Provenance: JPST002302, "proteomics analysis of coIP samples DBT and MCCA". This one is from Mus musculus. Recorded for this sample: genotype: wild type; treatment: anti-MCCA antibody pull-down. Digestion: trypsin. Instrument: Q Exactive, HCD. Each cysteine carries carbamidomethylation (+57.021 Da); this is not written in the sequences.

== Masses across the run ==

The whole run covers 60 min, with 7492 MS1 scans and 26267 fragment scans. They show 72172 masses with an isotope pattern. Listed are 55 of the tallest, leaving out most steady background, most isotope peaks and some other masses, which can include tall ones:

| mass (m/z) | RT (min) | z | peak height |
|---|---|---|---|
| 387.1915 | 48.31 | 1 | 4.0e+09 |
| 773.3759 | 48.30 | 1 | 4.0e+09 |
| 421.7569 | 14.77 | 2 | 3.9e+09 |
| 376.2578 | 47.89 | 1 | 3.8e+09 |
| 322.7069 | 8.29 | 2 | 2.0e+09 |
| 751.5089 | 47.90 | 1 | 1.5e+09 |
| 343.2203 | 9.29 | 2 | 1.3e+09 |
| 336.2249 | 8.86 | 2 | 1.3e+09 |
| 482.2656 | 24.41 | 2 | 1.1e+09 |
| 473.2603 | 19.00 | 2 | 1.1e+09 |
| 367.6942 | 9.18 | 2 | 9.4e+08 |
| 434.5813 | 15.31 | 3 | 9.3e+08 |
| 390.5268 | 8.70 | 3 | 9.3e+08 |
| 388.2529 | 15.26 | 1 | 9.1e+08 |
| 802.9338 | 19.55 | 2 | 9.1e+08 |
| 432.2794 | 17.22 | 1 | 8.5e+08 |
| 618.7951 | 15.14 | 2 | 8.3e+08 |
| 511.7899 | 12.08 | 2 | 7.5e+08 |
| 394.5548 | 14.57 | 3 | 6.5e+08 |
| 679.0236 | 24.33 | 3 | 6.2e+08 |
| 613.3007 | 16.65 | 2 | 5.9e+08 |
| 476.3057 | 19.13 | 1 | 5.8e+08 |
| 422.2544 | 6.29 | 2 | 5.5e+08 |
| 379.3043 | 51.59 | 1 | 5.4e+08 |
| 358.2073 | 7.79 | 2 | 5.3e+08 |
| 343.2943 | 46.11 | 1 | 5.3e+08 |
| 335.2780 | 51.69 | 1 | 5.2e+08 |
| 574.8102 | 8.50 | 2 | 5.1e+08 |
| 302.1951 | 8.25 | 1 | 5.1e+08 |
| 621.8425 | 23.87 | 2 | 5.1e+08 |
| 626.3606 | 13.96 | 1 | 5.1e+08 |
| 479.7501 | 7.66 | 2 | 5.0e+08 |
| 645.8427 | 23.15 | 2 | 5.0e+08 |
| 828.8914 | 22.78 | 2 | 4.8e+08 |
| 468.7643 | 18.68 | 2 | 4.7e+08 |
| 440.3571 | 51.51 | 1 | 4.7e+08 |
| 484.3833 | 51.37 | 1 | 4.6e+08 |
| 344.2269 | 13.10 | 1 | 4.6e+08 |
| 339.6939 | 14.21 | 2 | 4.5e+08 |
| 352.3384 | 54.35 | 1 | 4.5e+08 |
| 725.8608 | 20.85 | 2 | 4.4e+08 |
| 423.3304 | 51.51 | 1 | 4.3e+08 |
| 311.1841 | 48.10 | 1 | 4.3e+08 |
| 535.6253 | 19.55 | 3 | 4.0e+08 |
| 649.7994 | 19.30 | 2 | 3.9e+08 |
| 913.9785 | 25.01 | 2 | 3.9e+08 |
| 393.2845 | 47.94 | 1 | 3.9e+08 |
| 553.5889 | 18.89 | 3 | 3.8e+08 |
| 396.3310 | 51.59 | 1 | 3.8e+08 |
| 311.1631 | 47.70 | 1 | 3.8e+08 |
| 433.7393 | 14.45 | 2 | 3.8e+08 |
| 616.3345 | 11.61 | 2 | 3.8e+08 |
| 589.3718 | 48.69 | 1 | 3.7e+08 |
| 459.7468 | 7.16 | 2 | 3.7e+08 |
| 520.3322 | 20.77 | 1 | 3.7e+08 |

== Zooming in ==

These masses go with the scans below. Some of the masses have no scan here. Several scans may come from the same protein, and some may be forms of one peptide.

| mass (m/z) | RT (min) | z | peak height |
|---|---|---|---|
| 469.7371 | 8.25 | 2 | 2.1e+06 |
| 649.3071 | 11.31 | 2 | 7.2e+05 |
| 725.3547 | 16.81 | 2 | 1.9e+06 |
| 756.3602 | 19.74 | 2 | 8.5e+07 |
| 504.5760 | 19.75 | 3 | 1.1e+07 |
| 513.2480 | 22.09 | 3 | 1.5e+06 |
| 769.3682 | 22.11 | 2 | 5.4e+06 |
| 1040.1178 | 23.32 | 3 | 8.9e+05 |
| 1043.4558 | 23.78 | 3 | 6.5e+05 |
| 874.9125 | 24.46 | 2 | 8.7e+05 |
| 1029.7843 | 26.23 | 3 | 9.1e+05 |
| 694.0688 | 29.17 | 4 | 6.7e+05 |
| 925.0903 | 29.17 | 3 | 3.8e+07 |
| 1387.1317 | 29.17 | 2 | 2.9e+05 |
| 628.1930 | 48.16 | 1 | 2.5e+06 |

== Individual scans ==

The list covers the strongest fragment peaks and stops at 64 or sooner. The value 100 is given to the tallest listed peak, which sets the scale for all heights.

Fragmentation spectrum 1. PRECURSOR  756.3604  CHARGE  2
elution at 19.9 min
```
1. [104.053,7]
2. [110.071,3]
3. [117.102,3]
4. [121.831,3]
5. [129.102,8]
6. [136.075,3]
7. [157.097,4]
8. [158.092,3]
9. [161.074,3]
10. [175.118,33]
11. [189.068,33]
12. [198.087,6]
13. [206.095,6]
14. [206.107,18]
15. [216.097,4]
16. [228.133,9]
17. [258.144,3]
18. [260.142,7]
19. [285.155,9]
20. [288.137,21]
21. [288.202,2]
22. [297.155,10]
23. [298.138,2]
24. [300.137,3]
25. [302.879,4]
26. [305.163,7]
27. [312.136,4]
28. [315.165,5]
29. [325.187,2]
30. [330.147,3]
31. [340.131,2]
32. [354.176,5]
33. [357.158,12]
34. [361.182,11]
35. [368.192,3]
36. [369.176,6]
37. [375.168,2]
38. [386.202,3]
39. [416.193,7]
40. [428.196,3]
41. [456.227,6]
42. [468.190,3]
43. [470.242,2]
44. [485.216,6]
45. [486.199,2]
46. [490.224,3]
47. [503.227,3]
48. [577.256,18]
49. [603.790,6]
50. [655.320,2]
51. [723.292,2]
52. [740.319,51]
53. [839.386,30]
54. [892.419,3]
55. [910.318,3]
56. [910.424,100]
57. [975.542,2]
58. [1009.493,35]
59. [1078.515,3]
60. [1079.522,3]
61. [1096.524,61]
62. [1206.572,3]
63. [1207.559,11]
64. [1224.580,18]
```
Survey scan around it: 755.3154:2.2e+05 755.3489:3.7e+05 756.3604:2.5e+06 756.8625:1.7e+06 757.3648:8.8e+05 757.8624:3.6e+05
Leading candidate: MGVQSVAVYSEADR (prob. 99%)
Identified fragments:
```
1. [104.053,7] [immonium M]
2. [110.071,3] [?]
3. [117.102,3] [?]
4. [121.831,3] [?]
5. [129.102,8] [int. GV-CO]
6. [136.075,3] [immonium Y]
7. [157.097,4] [int. GV]
8. [158.092,3] [y1-NH3]
9. [161.074,3] [a2]
10. [175.118,33] [y1]
11. [189.068,33] [b2]
12. [198.087,6] [int. QS-H2O]
13. [206.095,6] [?]
14. [206.107,18] [?]
15. [216.097,4] [int. QS]
16. [228.133,9] [int. VQ]
17. [258.144,3] [int. SVA]
18. [260.142,7] [a3]
19. [285.155,9] [int. GVQ]
20. [288.137,21] [b3]
21. [288.202,2] [?]
22. [297.155,10] [int. VQS-H2O]
23. [298.138,2] [?]
24. [300.137,3] [?]
25. [302.879,4] [?]
26. [305.163,7] [?]
27. [312.136,4] [?]
28. [315.165,5] [int. VQS]
29. [325.187,2] [?]
30. [330.147,3] [?]
31. [340.131,2] [?]
32. [354.176,5] [?]
33. [357.158,12] [?]
34. [361.182,11] [y3]
35. [368.192,3] [?]
36. [369.176,6] [?]
37. [375.168,2] [?]
38. [386.202,3] [int. QSVA]
39. [416.193,7] [b4]
40. [428.196,3] [?]
41. [456.227,6] [?]
42. [468.190,3] [?]
43. [470.242,2] [?]
44. [485.216,6] [b5-H2O]
45. [486.199,2] [b5-NH3]
46. [490.224,3] [y4]
47. [503.227,3] [b5]
48. [577.256,18] [y5]
49. [603.790,6] [y11-H2O^2]
50. [655.320,2] [b7-H2O]
51. [723.292,2] [y6-NH3]
52. [740.319,51] [y6]
53. [839.386,30] [y7]
54. [892.419,3] [y8-H2O]
55. [910.318,3] [?]
56. [910.424,100] [y8]
57. [975.542,2] [?]
58. [1009.493,35] [y9]
59. [1078.515,3] [y10-H2O]
60. [1079.522,3] [y10-H2O+i]
61. [1096.524,61] [y10]
62. [1206.572,3] [y11-H2O]
63. [1207.559,11] [y11-NH3]
64. [1224.580,18] [y11]
```

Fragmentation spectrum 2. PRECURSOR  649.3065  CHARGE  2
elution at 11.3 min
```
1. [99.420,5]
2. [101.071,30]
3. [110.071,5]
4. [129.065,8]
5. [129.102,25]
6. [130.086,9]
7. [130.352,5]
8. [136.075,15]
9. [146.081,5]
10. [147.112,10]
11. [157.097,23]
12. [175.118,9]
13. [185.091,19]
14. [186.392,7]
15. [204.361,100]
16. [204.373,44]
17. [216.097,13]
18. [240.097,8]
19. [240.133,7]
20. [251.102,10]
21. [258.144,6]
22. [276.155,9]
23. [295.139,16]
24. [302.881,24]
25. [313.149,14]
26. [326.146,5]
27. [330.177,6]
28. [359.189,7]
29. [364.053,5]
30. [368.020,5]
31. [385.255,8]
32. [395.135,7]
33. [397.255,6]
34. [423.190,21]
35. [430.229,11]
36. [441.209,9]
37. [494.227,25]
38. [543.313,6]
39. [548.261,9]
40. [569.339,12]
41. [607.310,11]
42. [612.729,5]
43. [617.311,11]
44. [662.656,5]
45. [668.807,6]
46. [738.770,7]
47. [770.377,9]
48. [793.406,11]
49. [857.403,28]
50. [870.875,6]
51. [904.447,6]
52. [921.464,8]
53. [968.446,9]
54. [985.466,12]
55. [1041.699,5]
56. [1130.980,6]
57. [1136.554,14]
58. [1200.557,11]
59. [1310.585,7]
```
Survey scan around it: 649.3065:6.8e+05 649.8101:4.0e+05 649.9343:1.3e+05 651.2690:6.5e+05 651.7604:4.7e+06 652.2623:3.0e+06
Leading candidate: PSQQSYLAM(+15.99)EK (prob. 99%)
Identified fragments:
```
1. [99.420,5] [?]
2. [101.071,30] [immonium Q]
3. [110.071,5] [?]
4. [129.065,8] [?]
5. [129.102,25] [y1-H2O]
6. [130.086,9] [y1-NH3]
7. [130.352,5] [?]
8. [136.075,15] [immonium Y]
9. [146.081,5] [?]
10. [147.112,10] [y1]
11. [157.097,23] [a2]
12. [175.118,9] [?]
13. [185.091,19] [b2]
14. [186.392,7] [?]
15. [204.361,100] [?]
16. [204.373,44] [?]
17. [216.097,13] [?]
18. [240.097,8] [?]
19. [240.133,7] [?]
20. [251.102,10] [?]
21. [258.144,6] [y2-H2O]
22. [276.155,9] [y2]
23. [295.139,16] [b3-H2O]
24. [302.881,24] [?]
25. [313.149,14] [b3]
26. [326.146,5] [?]
27. [330.177,6] [?]
28. [359.189,7] [y3-CH4SO]
29. [364.053,5] [?]
30. [368.020,5] [?]
31. [385.255,8] [?]
32. [395.135,7] [?]
33. [397.255,6] [?]
34. [423.190,21] [y3]
35. [430.229,11] [y4-CH4SO]
36. [441.209,9] [b4]
37. [494.227,25] [y4]
38. [543.313,6] [y5-CH4SO]
39. [548.261,9] [y9-H2O^2]
40. [569.339,12] [?]
41. [607.310,11] [y5]
42. [612.729,5] [?]
43. [617.311,11] [precursor-CH4SO^2]
44. [662.656,5] [?]
45. [668.807,6] [?]
46. [738.770,7] [?]
47. [770.377,9] [y6]
48. [793.406,11] [y7-CH4SO]
49. [857.403,28] [y7]
50. [870.875,6] [?]
51. [904.447,6] [?]
52. [921.464,8] [y8-CH4SO]
53. [968.446,9] [y8-NH3]
54. [985.466,12] [y8]
55. [1041.699,5] [?]
56. [1130.980,6] [?]
57. [1136.554,14] [y10-CH4SO]
58. [1200.557,11] [y10]
59. [1310.585,7] [?]
```

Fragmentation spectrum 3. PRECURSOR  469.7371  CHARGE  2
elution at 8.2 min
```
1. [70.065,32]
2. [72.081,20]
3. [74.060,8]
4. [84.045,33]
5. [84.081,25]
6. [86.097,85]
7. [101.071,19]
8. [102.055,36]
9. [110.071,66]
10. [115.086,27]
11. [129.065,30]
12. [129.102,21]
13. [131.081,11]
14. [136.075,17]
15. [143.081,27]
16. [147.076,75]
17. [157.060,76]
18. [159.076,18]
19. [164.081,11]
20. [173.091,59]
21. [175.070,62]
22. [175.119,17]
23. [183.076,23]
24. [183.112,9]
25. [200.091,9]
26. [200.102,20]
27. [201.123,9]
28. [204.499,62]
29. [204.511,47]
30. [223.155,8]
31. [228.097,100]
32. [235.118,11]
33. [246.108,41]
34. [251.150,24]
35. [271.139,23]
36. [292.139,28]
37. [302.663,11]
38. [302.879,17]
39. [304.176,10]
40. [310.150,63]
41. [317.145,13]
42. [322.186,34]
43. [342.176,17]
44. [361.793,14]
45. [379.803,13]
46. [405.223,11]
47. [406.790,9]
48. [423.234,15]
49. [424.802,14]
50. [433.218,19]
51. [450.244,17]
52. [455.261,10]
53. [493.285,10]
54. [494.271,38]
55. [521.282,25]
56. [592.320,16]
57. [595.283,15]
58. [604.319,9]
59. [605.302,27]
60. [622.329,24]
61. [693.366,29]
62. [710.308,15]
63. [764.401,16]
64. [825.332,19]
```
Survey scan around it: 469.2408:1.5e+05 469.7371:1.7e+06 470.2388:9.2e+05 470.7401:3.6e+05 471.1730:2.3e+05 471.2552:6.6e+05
Leading candidate: SSAAQAIHPG (prob. 99%)
Identified fragments:
```
1. [70.065,32] [immonium P]
2. [72.081,20] [?]
3. [74.060,8] [?]
4. [84.045,33] [immonium Q-NH3]
5. [84.081,25] [?]
6. [86.097,85] [immonium L/I]
7. [101.071,19] [immonium Q]
8. [102.055,36] [?]
9. [110.071,66] [immonium H]
10. [115.086,27] [int. AA-CO]
11. [129.065,30] [?]
12. [129.102,21] [?]
13. [131.081,11] [int. SA-CO]
14. [136.075,17] [?]
15. [143.081,27] [int. AA]
16. [147.076,75] [a2]
17. [157.060,76] [b2-H2O]
18. [159.076,18] [int. SA]
19. [164.081,11] [?]
20. [173.091,59] [y2]
21. [175.070,62] [b2]
22. [175.119,17] [?]
23. [183.076,23] [?]
24. [183.112,9] [?]
25. [200.091,9] [?]
26. [200.102,20] [int. AQ]
27. [201.123,9] [?]
28. [204.499,62] [?]
29. [204.511,47] [?]
30. [223.155,8] [int. IH-CO]
31. [228.097,100] [b3-H2O]
32. [235.118,11] [int. HP]
33. [246.108,41] [b3]
34. [251.150,24] [int. IH]
35. [271.139,23] [int. AAQ]
36. [292.139,28] [y3-H2O]
37. [302.663,11] [?]
38. [302.879,17] [?]
39. [304.176,10] [?]
40. [310.150,63] [y3]
41. [317.145,13] [b4]
42. [322.186,34] [int. AIH]
43. [342.176,17] [int. AAQA]
44. [361.793,14] [?]
45. [379.803,13] [?]
46. [405.223,11] [y4-H2O]
47. [406.790,9] [?]
48. [423.234,15] [y4]
49. [424.802,14] [?]
50. [433.218,19] [?]
51. [450.244,17] [int. QAIH]
52. [455.261,10] [?]
53. [493.285,10] [?]
54. [494.271,38] [y5]
55. [521.282,25] [?]
56. [592.320,16] [?]
57. [595.283,15] [?]
58. [604.319,9] [?]
59. [605.302,27] [y6-NH3]
60. [622.329,24] [y6]
61. [693.366,29] [y7]
62. [710.308,15] [?]
63. [764.401,16] [y8]
64. [825.332,19] [?]
```

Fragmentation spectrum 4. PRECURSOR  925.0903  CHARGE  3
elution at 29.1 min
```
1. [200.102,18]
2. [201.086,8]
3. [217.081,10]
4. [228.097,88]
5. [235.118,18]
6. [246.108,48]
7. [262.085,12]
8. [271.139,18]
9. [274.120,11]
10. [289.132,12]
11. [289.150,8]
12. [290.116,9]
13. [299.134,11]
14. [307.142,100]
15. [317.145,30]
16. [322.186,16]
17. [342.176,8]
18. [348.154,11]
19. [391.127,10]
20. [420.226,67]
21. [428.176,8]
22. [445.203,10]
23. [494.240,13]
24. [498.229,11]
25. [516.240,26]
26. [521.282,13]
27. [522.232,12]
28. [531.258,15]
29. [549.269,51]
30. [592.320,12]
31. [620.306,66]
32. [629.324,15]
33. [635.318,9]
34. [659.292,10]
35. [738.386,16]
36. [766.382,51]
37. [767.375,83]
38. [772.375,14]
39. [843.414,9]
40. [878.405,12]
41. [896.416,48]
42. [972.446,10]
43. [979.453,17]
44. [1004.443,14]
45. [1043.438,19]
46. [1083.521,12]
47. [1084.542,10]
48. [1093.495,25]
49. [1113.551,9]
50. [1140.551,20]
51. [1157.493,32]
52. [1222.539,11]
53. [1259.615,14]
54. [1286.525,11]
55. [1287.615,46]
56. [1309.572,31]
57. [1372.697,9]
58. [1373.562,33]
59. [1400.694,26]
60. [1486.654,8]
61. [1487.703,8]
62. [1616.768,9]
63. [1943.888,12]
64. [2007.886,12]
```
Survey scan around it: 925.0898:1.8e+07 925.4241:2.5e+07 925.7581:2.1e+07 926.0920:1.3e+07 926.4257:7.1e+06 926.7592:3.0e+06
Relative to scan 3, this peptide measures about 1834.79 Da heavier. Recurring here: that scan's b3 and b4. Moved by the same mass: scan 3's y2 to 2007.89 (y17 here).
Leading candidate: SSAAQAIHPGYGFLSENM(+15.99)EFAELCK (prob. 99%)
Identified fragments:
```
1. [200.102,18] [int. AQ]
2. [201.086,8] [int. AE]
3. [217.081,10] [int. SE]
4. [228.097,88] [b3-H2O]
5. [235.118,18] [int. HP]
6. [246.108,48] [b3]
7. [262.085,12] [int. NM(+15.99)]
8. [271.139,18] [int. AAQ]
9. [274.120,11] [int. LC]
10. [289.132,12] [y2-H2O]
11. [289.150,8] [a4]
12. [290.116,9] [y2-NH3]
13. [299.134,11] [b4-H2O]
14. [307.142,100] [y2]
15. [317.145,30] [b4]
16. [322.186,16] [int. AIH]
17. [342.176,8] [int. AAQA]
18. [348.154,11] [int. EFA]
19. [391.127,10] [int. ENM(+15.99)]
20. [420.226,67] [y3]
21. [428.176,8] [b5-NH3]
22. [445.203,10] [b5]
23. [494.240,13] [?]
24. [498.229,11] [b6-H2O]
25. [516.240,26] [b6]
26. [521.282,13] [?]
27. [522.232,12] [y8^2]
28. [531.258,15] [y4-H2O]
29. [549.269,51] [y4]
30. [592.320,12] [?]
31. [620.306,66] [y5]
32. [629.324,15] [b7]
33. [635.318,9] [int. PGYGFL]
34. [659.292,10] [?]
35. [738.386,16] [a8]
36. [766.382,51] [b8]
37. [767.375,83] [y6]
38. [772.375,14] [?]
39. [843.414,9] [?]
40. [878.405,12] [y7-H2O]
41. [896.416,48] [y7]
42. [972.446,10] [y17-CH4SO^2]
43. [979.453,17] [y8-CH4SO]
44. [1004.443,14] [y17^2]
45. [1043.438,19] [?]
46. [1083.521,12] [b11]
47. [1084.542,10] [?]
48. [1093.495,25] [y9-CH4SO]
49. [1113.551,9] [?]
50. [1140.551,20] [b12]
51. [1157.493,32] [y9]
52. [1222.539,11] [y10-CH4SO]
53. [1259.615,14] [a13]
54. [1286.525,11] [y10]
55. [1287.615,46] [b13]
56. [1309.572,31] [y11-CH4SO]
57. [1372.697,9] [a14]
58. [1373.562,33] [y11]
59. [1400.694,26] [b14]
60. [1486.654,8] [y12]
61. [1487.703,8] [?]
62. [1616.768,9] [b16]
63. [1943.888,12] [y17-CH4SO]
64. [2007.886,12] [y17]
```

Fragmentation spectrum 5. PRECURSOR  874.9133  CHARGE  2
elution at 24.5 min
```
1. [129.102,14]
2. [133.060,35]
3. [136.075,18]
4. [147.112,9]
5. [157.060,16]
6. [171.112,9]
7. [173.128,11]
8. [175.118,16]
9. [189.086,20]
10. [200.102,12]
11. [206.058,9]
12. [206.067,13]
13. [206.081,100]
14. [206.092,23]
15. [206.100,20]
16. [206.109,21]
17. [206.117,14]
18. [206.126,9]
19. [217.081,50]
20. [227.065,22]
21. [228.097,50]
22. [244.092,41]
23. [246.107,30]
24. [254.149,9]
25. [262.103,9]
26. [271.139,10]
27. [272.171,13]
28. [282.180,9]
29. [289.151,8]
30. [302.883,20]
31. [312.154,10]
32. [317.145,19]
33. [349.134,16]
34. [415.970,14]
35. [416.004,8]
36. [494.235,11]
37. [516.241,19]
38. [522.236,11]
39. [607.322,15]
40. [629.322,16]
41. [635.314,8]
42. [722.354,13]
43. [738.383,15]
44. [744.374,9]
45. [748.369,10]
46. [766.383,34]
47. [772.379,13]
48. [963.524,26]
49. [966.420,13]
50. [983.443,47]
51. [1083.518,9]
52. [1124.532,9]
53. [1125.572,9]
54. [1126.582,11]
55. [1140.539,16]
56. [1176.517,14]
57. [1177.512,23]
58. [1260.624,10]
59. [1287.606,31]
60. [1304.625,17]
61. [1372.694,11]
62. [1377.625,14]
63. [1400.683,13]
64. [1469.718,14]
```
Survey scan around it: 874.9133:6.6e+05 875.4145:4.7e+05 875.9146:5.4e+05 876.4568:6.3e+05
Compared with scan 3, the neutral mass is about 810.35 Da heavier. Recurring here: that scan's b3 and b4. Moved by the same mass: scan 3's y2 to 983.44 (y9 here), y5 to 1304.63 (y12 here).
Leading candidate: SSAAQAIHPGYGFLSEN (prob. 99%)
Identified fragments:
```
1. [129.102,14] [?]
2. [133.060,35] [y1]
3. [136.075,18] [immonium Y]
4. [147.112,9] [?]
5. [157.060,16] [b2-H2O]
6. [171.112,9] [?]
7. [173.128,11] [?]
8. [175.118,16] [?]
9. [189.086,20] [int. SE-CO]
10. [200.102,12] [int. AQ]
11. [206.058,9] [?]
12. [206.067,13] [?]
13. [206.081,100] [?]
14. [206.092,23] [?]
15. [206.100,20] [?]
16. [206.109,21] [?]
17. [206.117,14] [?]
18. [206.126,9] [?]
19. [217.081,50] [int. SE]
20. [227.065,22] [?]
21. [228.097,50] [b3-H2O]
22. [244.092,41] [y2-H2O]
23. [246.107,30] [b3]
24. [254.149,9] [?]
25. [262.103,9] [y2]
26. [271.139,10] [int. AAQ]
27. [272.171,13] [?]
28. [282.180,9] [?]
29. [289.151,8] [a4]
30. [302.883,20] [?]
31. [312.154,10] [?]
32. [317.145,19] [b4]
33. [349.134,16] [y3]
34. [415.970,14] [?]
35. [416.004,8] [?]
36. [494.235,11] [?]
37. [516.241,19] [b6]
38. [522.236,11] [int. PGYGF]
39. [607.322,15] [?]
40. [629.322,16] [b7]
41. [635.314,8] [int. PGYGFL]
42. [722.354,13] [?]
43. [738.383,15] [a8]
44. [744.374,9] [b15^2]
45. [748.369,10] [b8-H2O]
46. [766.383,34] [b8]
47. [772.379,13] [?]
48. [963.524,26] [?]
49. [966.420,13] [y9-NH3]
50. [983.443,47] [y9]
51. [1083.518,9] [b11]
52. [1124.532,9] [?]
53. [1125.572,9] [?]
54. [1126.582,11] [?]
55. [1140.539,16] [b12]
56. [1176.517,14] [?]
57. [1177.512,23] [?]
58. [1260.624,10] [?]
59. [1287.606,31] [b13]
60. [1304.625,17] [y12]
61. [1372.694,11] [a14]
62. [1377.625,14] [?]
63. [1400.683,13] [b14]
64. [1469.718,14] [b15-H2O]
```

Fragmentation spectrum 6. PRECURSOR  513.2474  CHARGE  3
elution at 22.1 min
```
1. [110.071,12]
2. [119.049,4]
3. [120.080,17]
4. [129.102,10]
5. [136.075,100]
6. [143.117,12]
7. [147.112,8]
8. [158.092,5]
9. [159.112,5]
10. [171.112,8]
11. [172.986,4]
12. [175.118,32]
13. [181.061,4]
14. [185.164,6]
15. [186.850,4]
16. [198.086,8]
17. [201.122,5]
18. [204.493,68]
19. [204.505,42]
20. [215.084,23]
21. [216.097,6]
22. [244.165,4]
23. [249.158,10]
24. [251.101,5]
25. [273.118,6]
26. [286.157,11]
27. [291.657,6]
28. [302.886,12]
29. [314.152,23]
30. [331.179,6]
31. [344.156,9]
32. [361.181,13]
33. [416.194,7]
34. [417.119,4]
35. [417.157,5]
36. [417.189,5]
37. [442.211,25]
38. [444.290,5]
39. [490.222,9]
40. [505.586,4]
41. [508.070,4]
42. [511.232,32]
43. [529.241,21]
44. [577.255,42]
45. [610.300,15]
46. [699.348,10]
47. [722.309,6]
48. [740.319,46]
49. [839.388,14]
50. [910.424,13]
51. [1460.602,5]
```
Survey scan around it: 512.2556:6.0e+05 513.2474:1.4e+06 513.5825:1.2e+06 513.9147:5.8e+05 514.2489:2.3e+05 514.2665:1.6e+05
Relative to scan 1, the neutral mass is about 26.01 Da heavier. Shared peaks include scan 1's y1, y3, y4, y5, y6, y7 and y8. Moved by the same mass: that scan's b2 to 215.08, b3 to 314.15, b4 to 442.21, b5 to 529.24.
Leading candidate: (+26.02)-MGVQSVAVYSEADR (prob. 90%)
Identified fragments:
```
1. [110.071,12] [?]
2. [119.049,4] [?]
3. [120.080,17] [?]
4. [129.102,10] [?]
5. [136.075,100] [immonium Y]
6. [143.117,12] [int. VA-CO]
7. [147.112,8] [?]
8. [158.092,5] [y1-NH3]
9. [159.112,5] [?]
10. [171.112,8] [int. VA]
11. [172.986,4] [?]
12. [175.118,32] [y1]
13. [181.061,4] [?]
14. [185.164,6] [?]
15. [186.850,4] [?]
16. [198.086,8] [int. QS-H2O]
17. [201.122,5] [?]
18. [204.493,68] [?]
19. [204.505,42] [?]
20. [215.084,23] [b2]
21. [216.097,6] [int. QS]
22. [244.165,4] [?]
23. [249.158,10] [?]
24. [251.101,5] [int. YS]
25. [273.118,6] [y2-NH3]
26. [286.157,11] [a3]
27. [291.657,6] [?]
28. [302.886,12] [?]
29. [314.152,23] [b3]
30. [331.179,6] [?]
31. [344.156,9] [y3-NH3]
32. [361.181,13] [y3]
33. [416.194,7] [?]
34. [417.119,4] [?]
35. [417.157,5] [?]
36. [417.189,5] [?]
37. [442.211,25] [b4]
38. [444.290,5] [?]
39. [490.222,9] [y4]
40. [505.586,4] [?]
41. [508.070,4] [?]
42. [511.232,32] [b5-H2O]
43. [529.241,21] [b5]
44. [577.255,42] [y5]
45. [610.300,15] [b6-H2O]
46. [699.348,10] [b7]
47. [722.309,6] [y6-H2O]
48. [740.319,46] [y6]
49. [839.388,14] [y7]
50. [910.424,13] [y8]
51. [1460.602,5] [?]
```

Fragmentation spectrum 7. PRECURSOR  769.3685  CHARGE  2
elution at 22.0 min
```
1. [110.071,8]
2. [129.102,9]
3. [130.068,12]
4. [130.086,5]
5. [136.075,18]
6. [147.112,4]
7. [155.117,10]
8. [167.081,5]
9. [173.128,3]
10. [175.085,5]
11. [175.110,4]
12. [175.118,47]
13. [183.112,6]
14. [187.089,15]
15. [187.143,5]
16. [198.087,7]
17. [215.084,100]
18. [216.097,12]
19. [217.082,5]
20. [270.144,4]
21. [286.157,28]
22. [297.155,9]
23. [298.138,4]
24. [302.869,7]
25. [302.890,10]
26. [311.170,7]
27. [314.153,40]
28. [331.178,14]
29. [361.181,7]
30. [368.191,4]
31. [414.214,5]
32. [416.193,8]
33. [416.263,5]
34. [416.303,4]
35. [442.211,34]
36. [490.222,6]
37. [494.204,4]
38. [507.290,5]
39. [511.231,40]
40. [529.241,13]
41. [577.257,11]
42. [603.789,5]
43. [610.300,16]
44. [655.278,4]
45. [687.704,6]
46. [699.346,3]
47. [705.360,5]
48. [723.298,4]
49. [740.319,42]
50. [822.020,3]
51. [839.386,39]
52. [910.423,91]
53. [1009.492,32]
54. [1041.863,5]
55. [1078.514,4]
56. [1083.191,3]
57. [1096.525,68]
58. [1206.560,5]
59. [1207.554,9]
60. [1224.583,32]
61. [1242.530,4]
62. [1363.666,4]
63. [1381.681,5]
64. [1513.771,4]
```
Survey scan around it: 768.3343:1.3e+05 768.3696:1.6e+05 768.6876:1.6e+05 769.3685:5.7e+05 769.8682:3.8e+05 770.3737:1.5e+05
The same neutral mass as scan 6, at another charge and at about the same time. The peaks in common include scan 6's b7, y1, y3, y4, y5, y6, y7 and y8.
Leading candidate: (+26.02)-MGVQSVAVYSEADR (prob. 90%)
Identified fragments:
```
1. [110.071,8] [?]
2. [129.102,9] [?]
3. [130.068,12] [a1]
4. [130.086,5] [?]
5. [136.075,18] [immonium Y]
6. [147.112,4] [?]
7. [155.117,10] [?]
8. [167.081,5] [?]
9. [173.128,3] [?]
10. [175.085,5] [?]
11. [175.110,4] [?]
12. [175.118,47] [y1]
13. [183.112,6] [?]
14. [187.089,15] [a2]
15. [187.143,5] [?]
16. [198.087,7] [int. QS-H2O]
17. [215.084,100] [b2]
18. [216.097,12] [int. QS]
19. [217.082,5] [int. SE]
20. [270.144,4] [?]
21. [286.157,28] [a3]
22. [297.155,9] [?]
23. [298.138,4] [?]
24. [302.869,7] [?]
25. [302.890,10] [?]
26. [311.170,7] [?]
27. [314.153,40] [b3]
28. [331.178,14] [?]
29. [361.181,7] [y3]
30. [368.191,4] [?]
31. [414.214,5] [a4]
32. [416.193,8] [?]
33. [416.263,5] [?]
34. [416.303,4] [?]
35. [442.211,34] [b4]
36. [490.222,6] [y4]
37. [494.204,4] [?]
38. [507.290,5] [?]
39. [511.231,40] [b5-H2O]
40. [529.241,13] [b5]
41. [577.257,11] [y5]
42. [603.789,5] [y11-H2O^2]
43. [610.300,16] [b6-H2O]
44. [655.278,4] [?]
45. [687.704,6] [?]
46. [699.346,3] [b7]
47. [705.360,5] [?]
48. [723.298,4] [y6-NH3]
49. [740.319,42] [y6]
50. [822.020,3] [?]
51. [839.386,39] [y7]
52. [910.423,91] [y8]
53. [1009.492,32] [y9]
54. [1041.863,5] [?]
55. [1078.514,4] [y10-H2O]
56. [1083.191,3] [?]
57. [1096.525,68] [y10]
58. [1206.560,5] [y11-H2O]
59. [1207.554,9] [y11-NH3]
60. [1224.583,32] [y11]
61. [1242.530,4] [?]
62. [1363.666,4] [?]
63. [1381.681,5] [?]
64. [1513.771,4] [?]
```

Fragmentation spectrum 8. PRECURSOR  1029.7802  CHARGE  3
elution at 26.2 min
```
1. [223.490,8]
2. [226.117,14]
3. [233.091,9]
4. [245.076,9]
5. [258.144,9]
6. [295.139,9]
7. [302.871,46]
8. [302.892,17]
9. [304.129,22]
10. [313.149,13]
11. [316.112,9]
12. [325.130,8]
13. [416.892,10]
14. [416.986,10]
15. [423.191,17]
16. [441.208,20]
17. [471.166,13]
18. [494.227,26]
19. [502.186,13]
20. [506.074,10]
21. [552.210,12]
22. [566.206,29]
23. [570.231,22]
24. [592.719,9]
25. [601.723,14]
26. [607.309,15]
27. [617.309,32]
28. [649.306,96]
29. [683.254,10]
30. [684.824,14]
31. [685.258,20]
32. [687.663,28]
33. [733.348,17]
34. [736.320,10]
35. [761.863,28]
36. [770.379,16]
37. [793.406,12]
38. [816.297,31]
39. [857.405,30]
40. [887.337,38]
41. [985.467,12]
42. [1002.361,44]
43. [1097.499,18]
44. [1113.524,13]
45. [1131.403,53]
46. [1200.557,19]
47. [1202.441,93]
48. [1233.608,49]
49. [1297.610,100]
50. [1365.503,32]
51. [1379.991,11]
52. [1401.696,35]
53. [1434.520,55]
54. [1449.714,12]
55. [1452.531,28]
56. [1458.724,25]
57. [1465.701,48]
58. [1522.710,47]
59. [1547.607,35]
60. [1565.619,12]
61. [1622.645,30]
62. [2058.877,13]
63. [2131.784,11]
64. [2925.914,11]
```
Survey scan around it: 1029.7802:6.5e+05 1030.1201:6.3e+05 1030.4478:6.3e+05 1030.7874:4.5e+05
Compared with scan 2, the neutral mass is about 1789.72 Da heavier. Recurring here: that scan's y3, y4, y5, y6, y7, y8 and y10.
Leading candidate: N(+0.98)SMHVDMADEAYSIGPAPSQQSYLAM(+15.99)EK (prob. 95%)
Identified fragments:
```
1. [223.490,8] [?]
2. [226.117,14] [int. GPA]
3. [233.091,9] [?]
4. [245.076,9] [int. DE]
5. [258.144,9] [y2-H2O]
6. [295.139,9] [int. PSQ-H2O]
7. [302.871,46] [?]
8. [302.892,17] [?]
9. [304.129,22] [?]
10. [313.149,13] [int. PSQ]
11. [316.112,9] [int. ADE]
12. [325.130,8] [?]
13. [416.892,10] [?]
14. [416.986,10] [?]
15. [423.191,17] [y3]
16. [441.208,20] [int. PSQQ]
17. [471.166,13] [b4]
18. [494.227,26] [y4]
19. [502.186,13] [?]
20. [506.074,10] [?]
21. [552.210,12] [?]
22. [566.206,29] [b10^2]
23. [570.231,22] [b5]
24. [592.719,9] [b11-H2O^2]
25. [601.723,14] [b11^2]
26. [607.309,15] [y5]
27. [617.309,32] [y11-CH4SO^2]
28. [649.306,96] [y11^2]
29. [683.254,10] [b12^2]
30. [684.824,14] [y12^2]
31. [685.258,20] [b6]
32. [687.663,28] [?]
33. [733.348,17] [y13^2]
34. [736.320,10] [?]
35. [761.863,28] [y14^2]
36. [770.379,16] [y6]
37. [793.406,12] [y7-CH4SO]
38. [816.297,31] [b7]
39. [857.405,30] [y7]
40. [887.337,38] [b8]
41. [985.467,12] [y8]
42. [1002.361,44] [b9]
43. [1097.499,18] [?]
44. [1113.524,13] [y9]
45. [1131.403,53] [b10]
46. [1200.557,19] [y10]
47. [1202.441,93] [b11]
48. [1233.608,49] [y11-CH4SO]
49. [1297.610,100] [y11]
50. [1365.503,32] [b12]
51. [1379.991,11] [?]
52. [1401.696,35] [y13-CH4SO]
53. [1434.520,55] [b13-H2O]
54. [1449.714,12] [?]
55. [1452.531,28] [b13]
56. [1458.724,25] [y14-CH4SO]
57. [1465.701,48] [y13]
58. [1522.710,47] [y14]
59. [1547.607,35] [b14-H2O]
60. [1565.619,12] [b14]
61. [1622.645,30] [b15]
62. [2058.877,13] [?]
63. [2131.784,11] [?]
64. [2925.914,11] [?]
```

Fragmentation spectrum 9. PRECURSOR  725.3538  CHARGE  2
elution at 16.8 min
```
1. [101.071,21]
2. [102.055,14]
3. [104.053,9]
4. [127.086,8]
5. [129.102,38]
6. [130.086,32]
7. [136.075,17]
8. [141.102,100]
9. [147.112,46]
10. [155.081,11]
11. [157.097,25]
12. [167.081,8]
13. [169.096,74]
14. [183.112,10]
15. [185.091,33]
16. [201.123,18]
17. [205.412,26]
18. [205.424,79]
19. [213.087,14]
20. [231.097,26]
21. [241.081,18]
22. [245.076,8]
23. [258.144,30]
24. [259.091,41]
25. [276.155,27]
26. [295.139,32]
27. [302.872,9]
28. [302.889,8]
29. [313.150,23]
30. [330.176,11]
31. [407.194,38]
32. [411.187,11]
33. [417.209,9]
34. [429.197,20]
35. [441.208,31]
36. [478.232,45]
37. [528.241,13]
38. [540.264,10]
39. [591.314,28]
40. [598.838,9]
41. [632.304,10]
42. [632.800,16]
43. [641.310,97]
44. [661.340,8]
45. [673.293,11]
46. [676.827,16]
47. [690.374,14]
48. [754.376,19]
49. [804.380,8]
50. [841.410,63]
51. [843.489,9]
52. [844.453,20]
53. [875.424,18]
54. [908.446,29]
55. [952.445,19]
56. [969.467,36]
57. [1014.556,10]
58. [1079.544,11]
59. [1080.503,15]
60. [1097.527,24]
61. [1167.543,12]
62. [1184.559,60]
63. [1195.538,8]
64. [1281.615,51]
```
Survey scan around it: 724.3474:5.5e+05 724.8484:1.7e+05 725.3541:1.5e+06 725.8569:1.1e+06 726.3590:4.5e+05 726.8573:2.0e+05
Leading candidate: PAPSQQSYLAMEK (prob. 99%)
Identified fragments:
```
1. [101.071,21] [immonium Q]
2. [102.055,14] [immonium E]
3. [104.053,9] [immonium M]
4. [127.086,8] [?]
5. [129.102,38] [y1-H2O]
6. [130.086,32] [y1-NH3]
7. [136.075,17] [immonium Y]
8. [141.102,100] [a2]
9. [147.112,46] [y1]
10. [155.081,11] [?]
11. [157.097,25] [int. PS-CO]
12. [167.081,8] [int. PS-H2O]
13. [169.096,74] [b2]
14. [183.112,10] [?]
15. [185.091,33] [int. PS]
16. [201.123,18] [?]
17. [205.412,26] [?]
18. [205.424,79] [?]
19. [213.087,14] [?]
20. [231.097,26] [?]
21. [241.081,18] [?]
22. [245.076,8] [?]
23. [258.144,30] [y2-H2O]
24. [259.091,41] [?]
25. [276.155,27] [y2]
26. [295.139,32] [int. PSQ-H2O]
27. [302.872,9] [?]
28. [302.889,8] [?]
29. [313.150,23] [int. PSQ]
30. [330.176,11] [?]
31. [407.194,38] [y3]
32. [411.187,11] [?]
33. [417.209,9] [?]
34. [429.197,20] [?]
35. [441.208,31] [int. PSQQ]
36. [478.232,45] [y4]
37. [528.241,13] [int. PSQQS]
38. [540.264,10] [y9-H2O^2]
39. [591.314,28] [y5]
40. [598.838,9] [?]
41. [632.304,10] [y11-H2O^2]
42. [632.800,16] [y11-NH3^2]
43. [641.310,97] [y11^2]
44. [661.340,8] [?]
45. [673.293,11] [?]
46. [676.827,16] [y12^2]
47. [690.374,14] [?]
48. [754.376,19] [y6]
49. [804.380,8] [?]
50. [841.410,63] [y7]
51. [843.489,9] [?]
52. [844.453,20] [?]
53. [875.424,18] [?]
54. [908.446,29] [?]
55. [952.445,19] [y8-NH3]
56. [969.467,36] [y8]
57. [1014.556,10] [?]
58. [1079.544,11] [?]
59. [1080.503,15] [y9-NH3]
60. [1097.527,24] [y9]
61. [1167.543,12] [?]
62. [1184.559,60] [y10]
63. [1195.538,8] [?]
64. [1281.615,51] [y11]
```

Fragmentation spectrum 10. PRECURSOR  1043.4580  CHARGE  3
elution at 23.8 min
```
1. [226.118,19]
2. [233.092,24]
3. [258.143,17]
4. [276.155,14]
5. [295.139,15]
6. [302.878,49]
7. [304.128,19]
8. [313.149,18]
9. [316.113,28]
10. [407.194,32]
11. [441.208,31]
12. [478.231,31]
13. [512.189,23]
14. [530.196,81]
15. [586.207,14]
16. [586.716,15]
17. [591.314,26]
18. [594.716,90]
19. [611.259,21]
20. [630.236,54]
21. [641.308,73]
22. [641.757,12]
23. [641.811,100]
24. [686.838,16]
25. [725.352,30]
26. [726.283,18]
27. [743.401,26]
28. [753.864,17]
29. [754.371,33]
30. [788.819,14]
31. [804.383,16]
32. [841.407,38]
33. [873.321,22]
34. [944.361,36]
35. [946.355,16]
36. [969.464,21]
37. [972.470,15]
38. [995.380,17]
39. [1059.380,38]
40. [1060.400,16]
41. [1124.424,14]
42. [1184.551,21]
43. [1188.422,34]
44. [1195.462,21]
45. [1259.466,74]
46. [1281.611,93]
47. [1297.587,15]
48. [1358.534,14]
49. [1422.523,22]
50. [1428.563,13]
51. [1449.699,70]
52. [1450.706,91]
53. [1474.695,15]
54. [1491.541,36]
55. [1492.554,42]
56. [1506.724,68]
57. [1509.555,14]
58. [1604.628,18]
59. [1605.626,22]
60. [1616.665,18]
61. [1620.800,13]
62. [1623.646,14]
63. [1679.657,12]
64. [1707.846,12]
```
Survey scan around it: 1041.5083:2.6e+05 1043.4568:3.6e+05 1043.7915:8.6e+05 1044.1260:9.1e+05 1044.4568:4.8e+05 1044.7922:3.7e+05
Leading candidate: unknown

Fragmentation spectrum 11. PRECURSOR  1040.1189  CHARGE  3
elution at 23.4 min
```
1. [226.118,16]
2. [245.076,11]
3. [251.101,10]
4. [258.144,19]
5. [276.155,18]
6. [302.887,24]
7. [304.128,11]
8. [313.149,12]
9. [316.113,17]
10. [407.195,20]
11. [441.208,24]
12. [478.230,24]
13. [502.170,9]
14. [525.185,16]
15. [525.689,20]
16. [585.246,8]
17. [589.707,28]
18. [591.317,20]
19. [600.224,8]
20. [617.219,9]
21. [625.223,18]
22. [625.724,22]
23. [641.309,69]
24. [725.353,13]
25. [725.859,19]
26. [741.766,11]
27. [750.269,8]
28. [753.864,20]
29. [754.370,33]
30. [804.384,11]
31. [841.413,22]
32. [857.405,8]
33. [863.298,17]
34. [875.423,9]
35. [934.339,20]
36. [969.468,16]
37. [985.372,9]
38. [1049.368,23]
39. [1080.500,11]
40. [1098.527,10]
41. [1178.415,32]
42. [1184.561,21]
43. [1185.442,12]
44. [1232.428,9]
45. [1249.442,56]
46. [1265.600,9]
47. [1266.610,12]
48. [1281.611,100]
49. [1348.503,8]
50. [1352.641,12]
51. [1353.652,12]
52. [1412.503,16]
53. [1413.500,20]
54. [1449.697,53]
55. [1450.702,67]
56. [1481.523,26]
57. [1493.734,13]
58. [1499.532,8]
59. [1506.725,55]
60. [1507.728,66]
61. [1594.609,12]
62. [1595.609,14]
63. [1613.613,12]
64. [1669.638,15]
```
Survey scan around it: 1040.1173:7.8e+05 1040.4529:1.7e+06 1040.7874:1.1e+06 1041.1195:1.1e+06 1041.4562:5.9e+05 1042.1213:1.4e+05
Relative to scan 9, the neutral mass is about 1668.64 Da heavier. Shared peaks include scan 9's y4, y5, y6, y7, y8, y10, y11 and y11^2.
Leading candidate: NSM(+31.99)HVDM(+15.99)ADEAYSIGPAPSQQSYLAMEK (prob. 85%); or something else (prob. 15%)
Identified fragments:
```
1. [226.118,16] [int. GPA]
2. [245.076,11] [int. DE]
3. [251.101,10] [int. YS]
4. [258.144,19] [y2-H2O]
5. [276.155,18] [y2]
6. [302.887,24] [?]
7. [304.128,11] [?]
8. [313.149,12] [int. PSQ]
9. [316.113,17] [int. ADE]
10. [407.195,20] [y3]
11. [441.208,24] [int. PSQQ]
12. [478.230,24] [y4]
13. [502.170,9] [b4]
14. [525.185,16] [b9^2]
15. [525.689,20] [b9^2+i]
16. [585.246,8] [?]
17. [589.707,28] [b10^2]
18. [591.317,20] [y5]
19. [600.224,8] [?]
20. [617.219,9] [?]
21. [625.223,18] [b11^2]
22. [625.724,22] [b11^2+i]
23. [641.309,69] [y11^2]
24. [725.353,13] [y13^2]
25. [725.859,19] [y13^2+i]
26. [741.766,11] [b13-NH3^2]
27. [750.269,8] [b13^2]
28. [753.864,20] [y14^2]
29. [754.370,33] [y6]
30. [804.384,11] [?]
31. [841.413,22] [y7]
32. [857.405,8] [?]
33. [863.298,17] [b7]
34. [875.423,9] [?]
35. [934.339,20] [b8]
36. [969.468,16] [y8]
37. [985.372,9] [?]
38. [1049.368,23] [b9]
39. [1080.500,11] [y9-NH3]
40. [1098.527,10] [?]
41. [1178.415,32] [b10]
42. [1184.561,21] [y10]
43. [1185.442,12] [b11-CH4SO]
44. [1232.428,9] [b11-NH3]
45. [1249.442,56] [b11]
46. [1265.600,9] [?]
47. [1266.610,12] [?]
48. [1281.611,100] [y11]
49. [1348.503,8] [b12-CH4SO]
50. [1352.641,12] [y12]
51. [1353.652,12] [y12+i]
52. [1412.503,16] [b12]
53. [1413.500,20] [b12+i]
54. [1449.697,53] [y13]
55. [1450.702,67] [y13+i]
56. [1481.523,26] [b13-H2O]
57. [1493.734,13] [?]
58. [1499.532,8] [b13]
59. [1506.725,55] [y14]
60. [1507.728,66] [y14+i]
61. [1594.609,12] [b14-H2O]
62. [1595.609,14] [b14-NH3]
63. [1613.613,12] [?]
64. [1669.638,15] [b15]
```

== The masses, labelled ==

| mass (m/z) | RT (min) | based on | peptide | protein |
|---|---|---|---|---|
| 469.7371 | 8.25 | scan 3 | SSAAQAIHPG | Mccc1 |
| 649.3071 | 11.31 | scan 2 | PSQQSYLAM(+15.99)EK | Mccc1 |
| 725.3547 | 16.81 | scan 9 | PAPSQQSYLAMEK | Mccc1 |
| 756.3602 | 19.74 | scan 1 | MGVQSVAVYSEADR | Mccc1 |
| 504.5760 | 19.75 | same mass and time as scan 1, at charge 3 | MGVQSVAVYSEADR | Mccc1 |
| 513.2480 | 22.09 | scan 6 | (+26.02)-MGVQSVAVYSEADR | Mccc1 |
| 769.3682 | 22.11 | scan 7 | (+26.02)-MGVQSVAVYSEADR | Mccc1 |
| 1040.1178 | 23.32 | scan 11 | NSM(+31.99)HVDM(+15.99)ADEAYSIGPAPSQQSYLAMEK | Mccc1 |
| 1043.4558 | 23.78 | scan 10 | unknown | - |
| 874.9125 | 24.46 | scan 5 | SSAAQAIHPGYGFLSEN | Mccc1 |
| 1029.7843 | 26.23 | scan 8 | N(+0.98)SMHVDMADEAYSIGPAPSQQSYLAM(+15.99)EK | Mccc1 |
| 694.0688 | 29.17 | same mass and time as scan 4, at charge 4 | SSAAQAIHPGYGFLSENM(+15.99)EFAELCK | Mccc1 |
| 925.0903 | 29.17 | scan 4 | SSAAQAIHPGYGFLSENM(+15.99)EFAELCK | Mccc1 |
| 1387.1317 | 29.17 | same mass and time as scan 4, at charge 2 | SSAAQAIHPGYGFLSENM(+15.99)EFAELCK | Mccc1 |
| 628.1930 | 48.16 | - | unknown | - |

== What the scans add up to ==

- Scans 1, 2, 3, 4, 5, 6, 7, 8, 9 and 11: 7 peptides of Methylcrotonoyl-CoA carboxylase subunit alpha, mitochondrial (Mccc1, Q99MR8). These scans cover residues 67-108 and 115-139 of its 717 residues.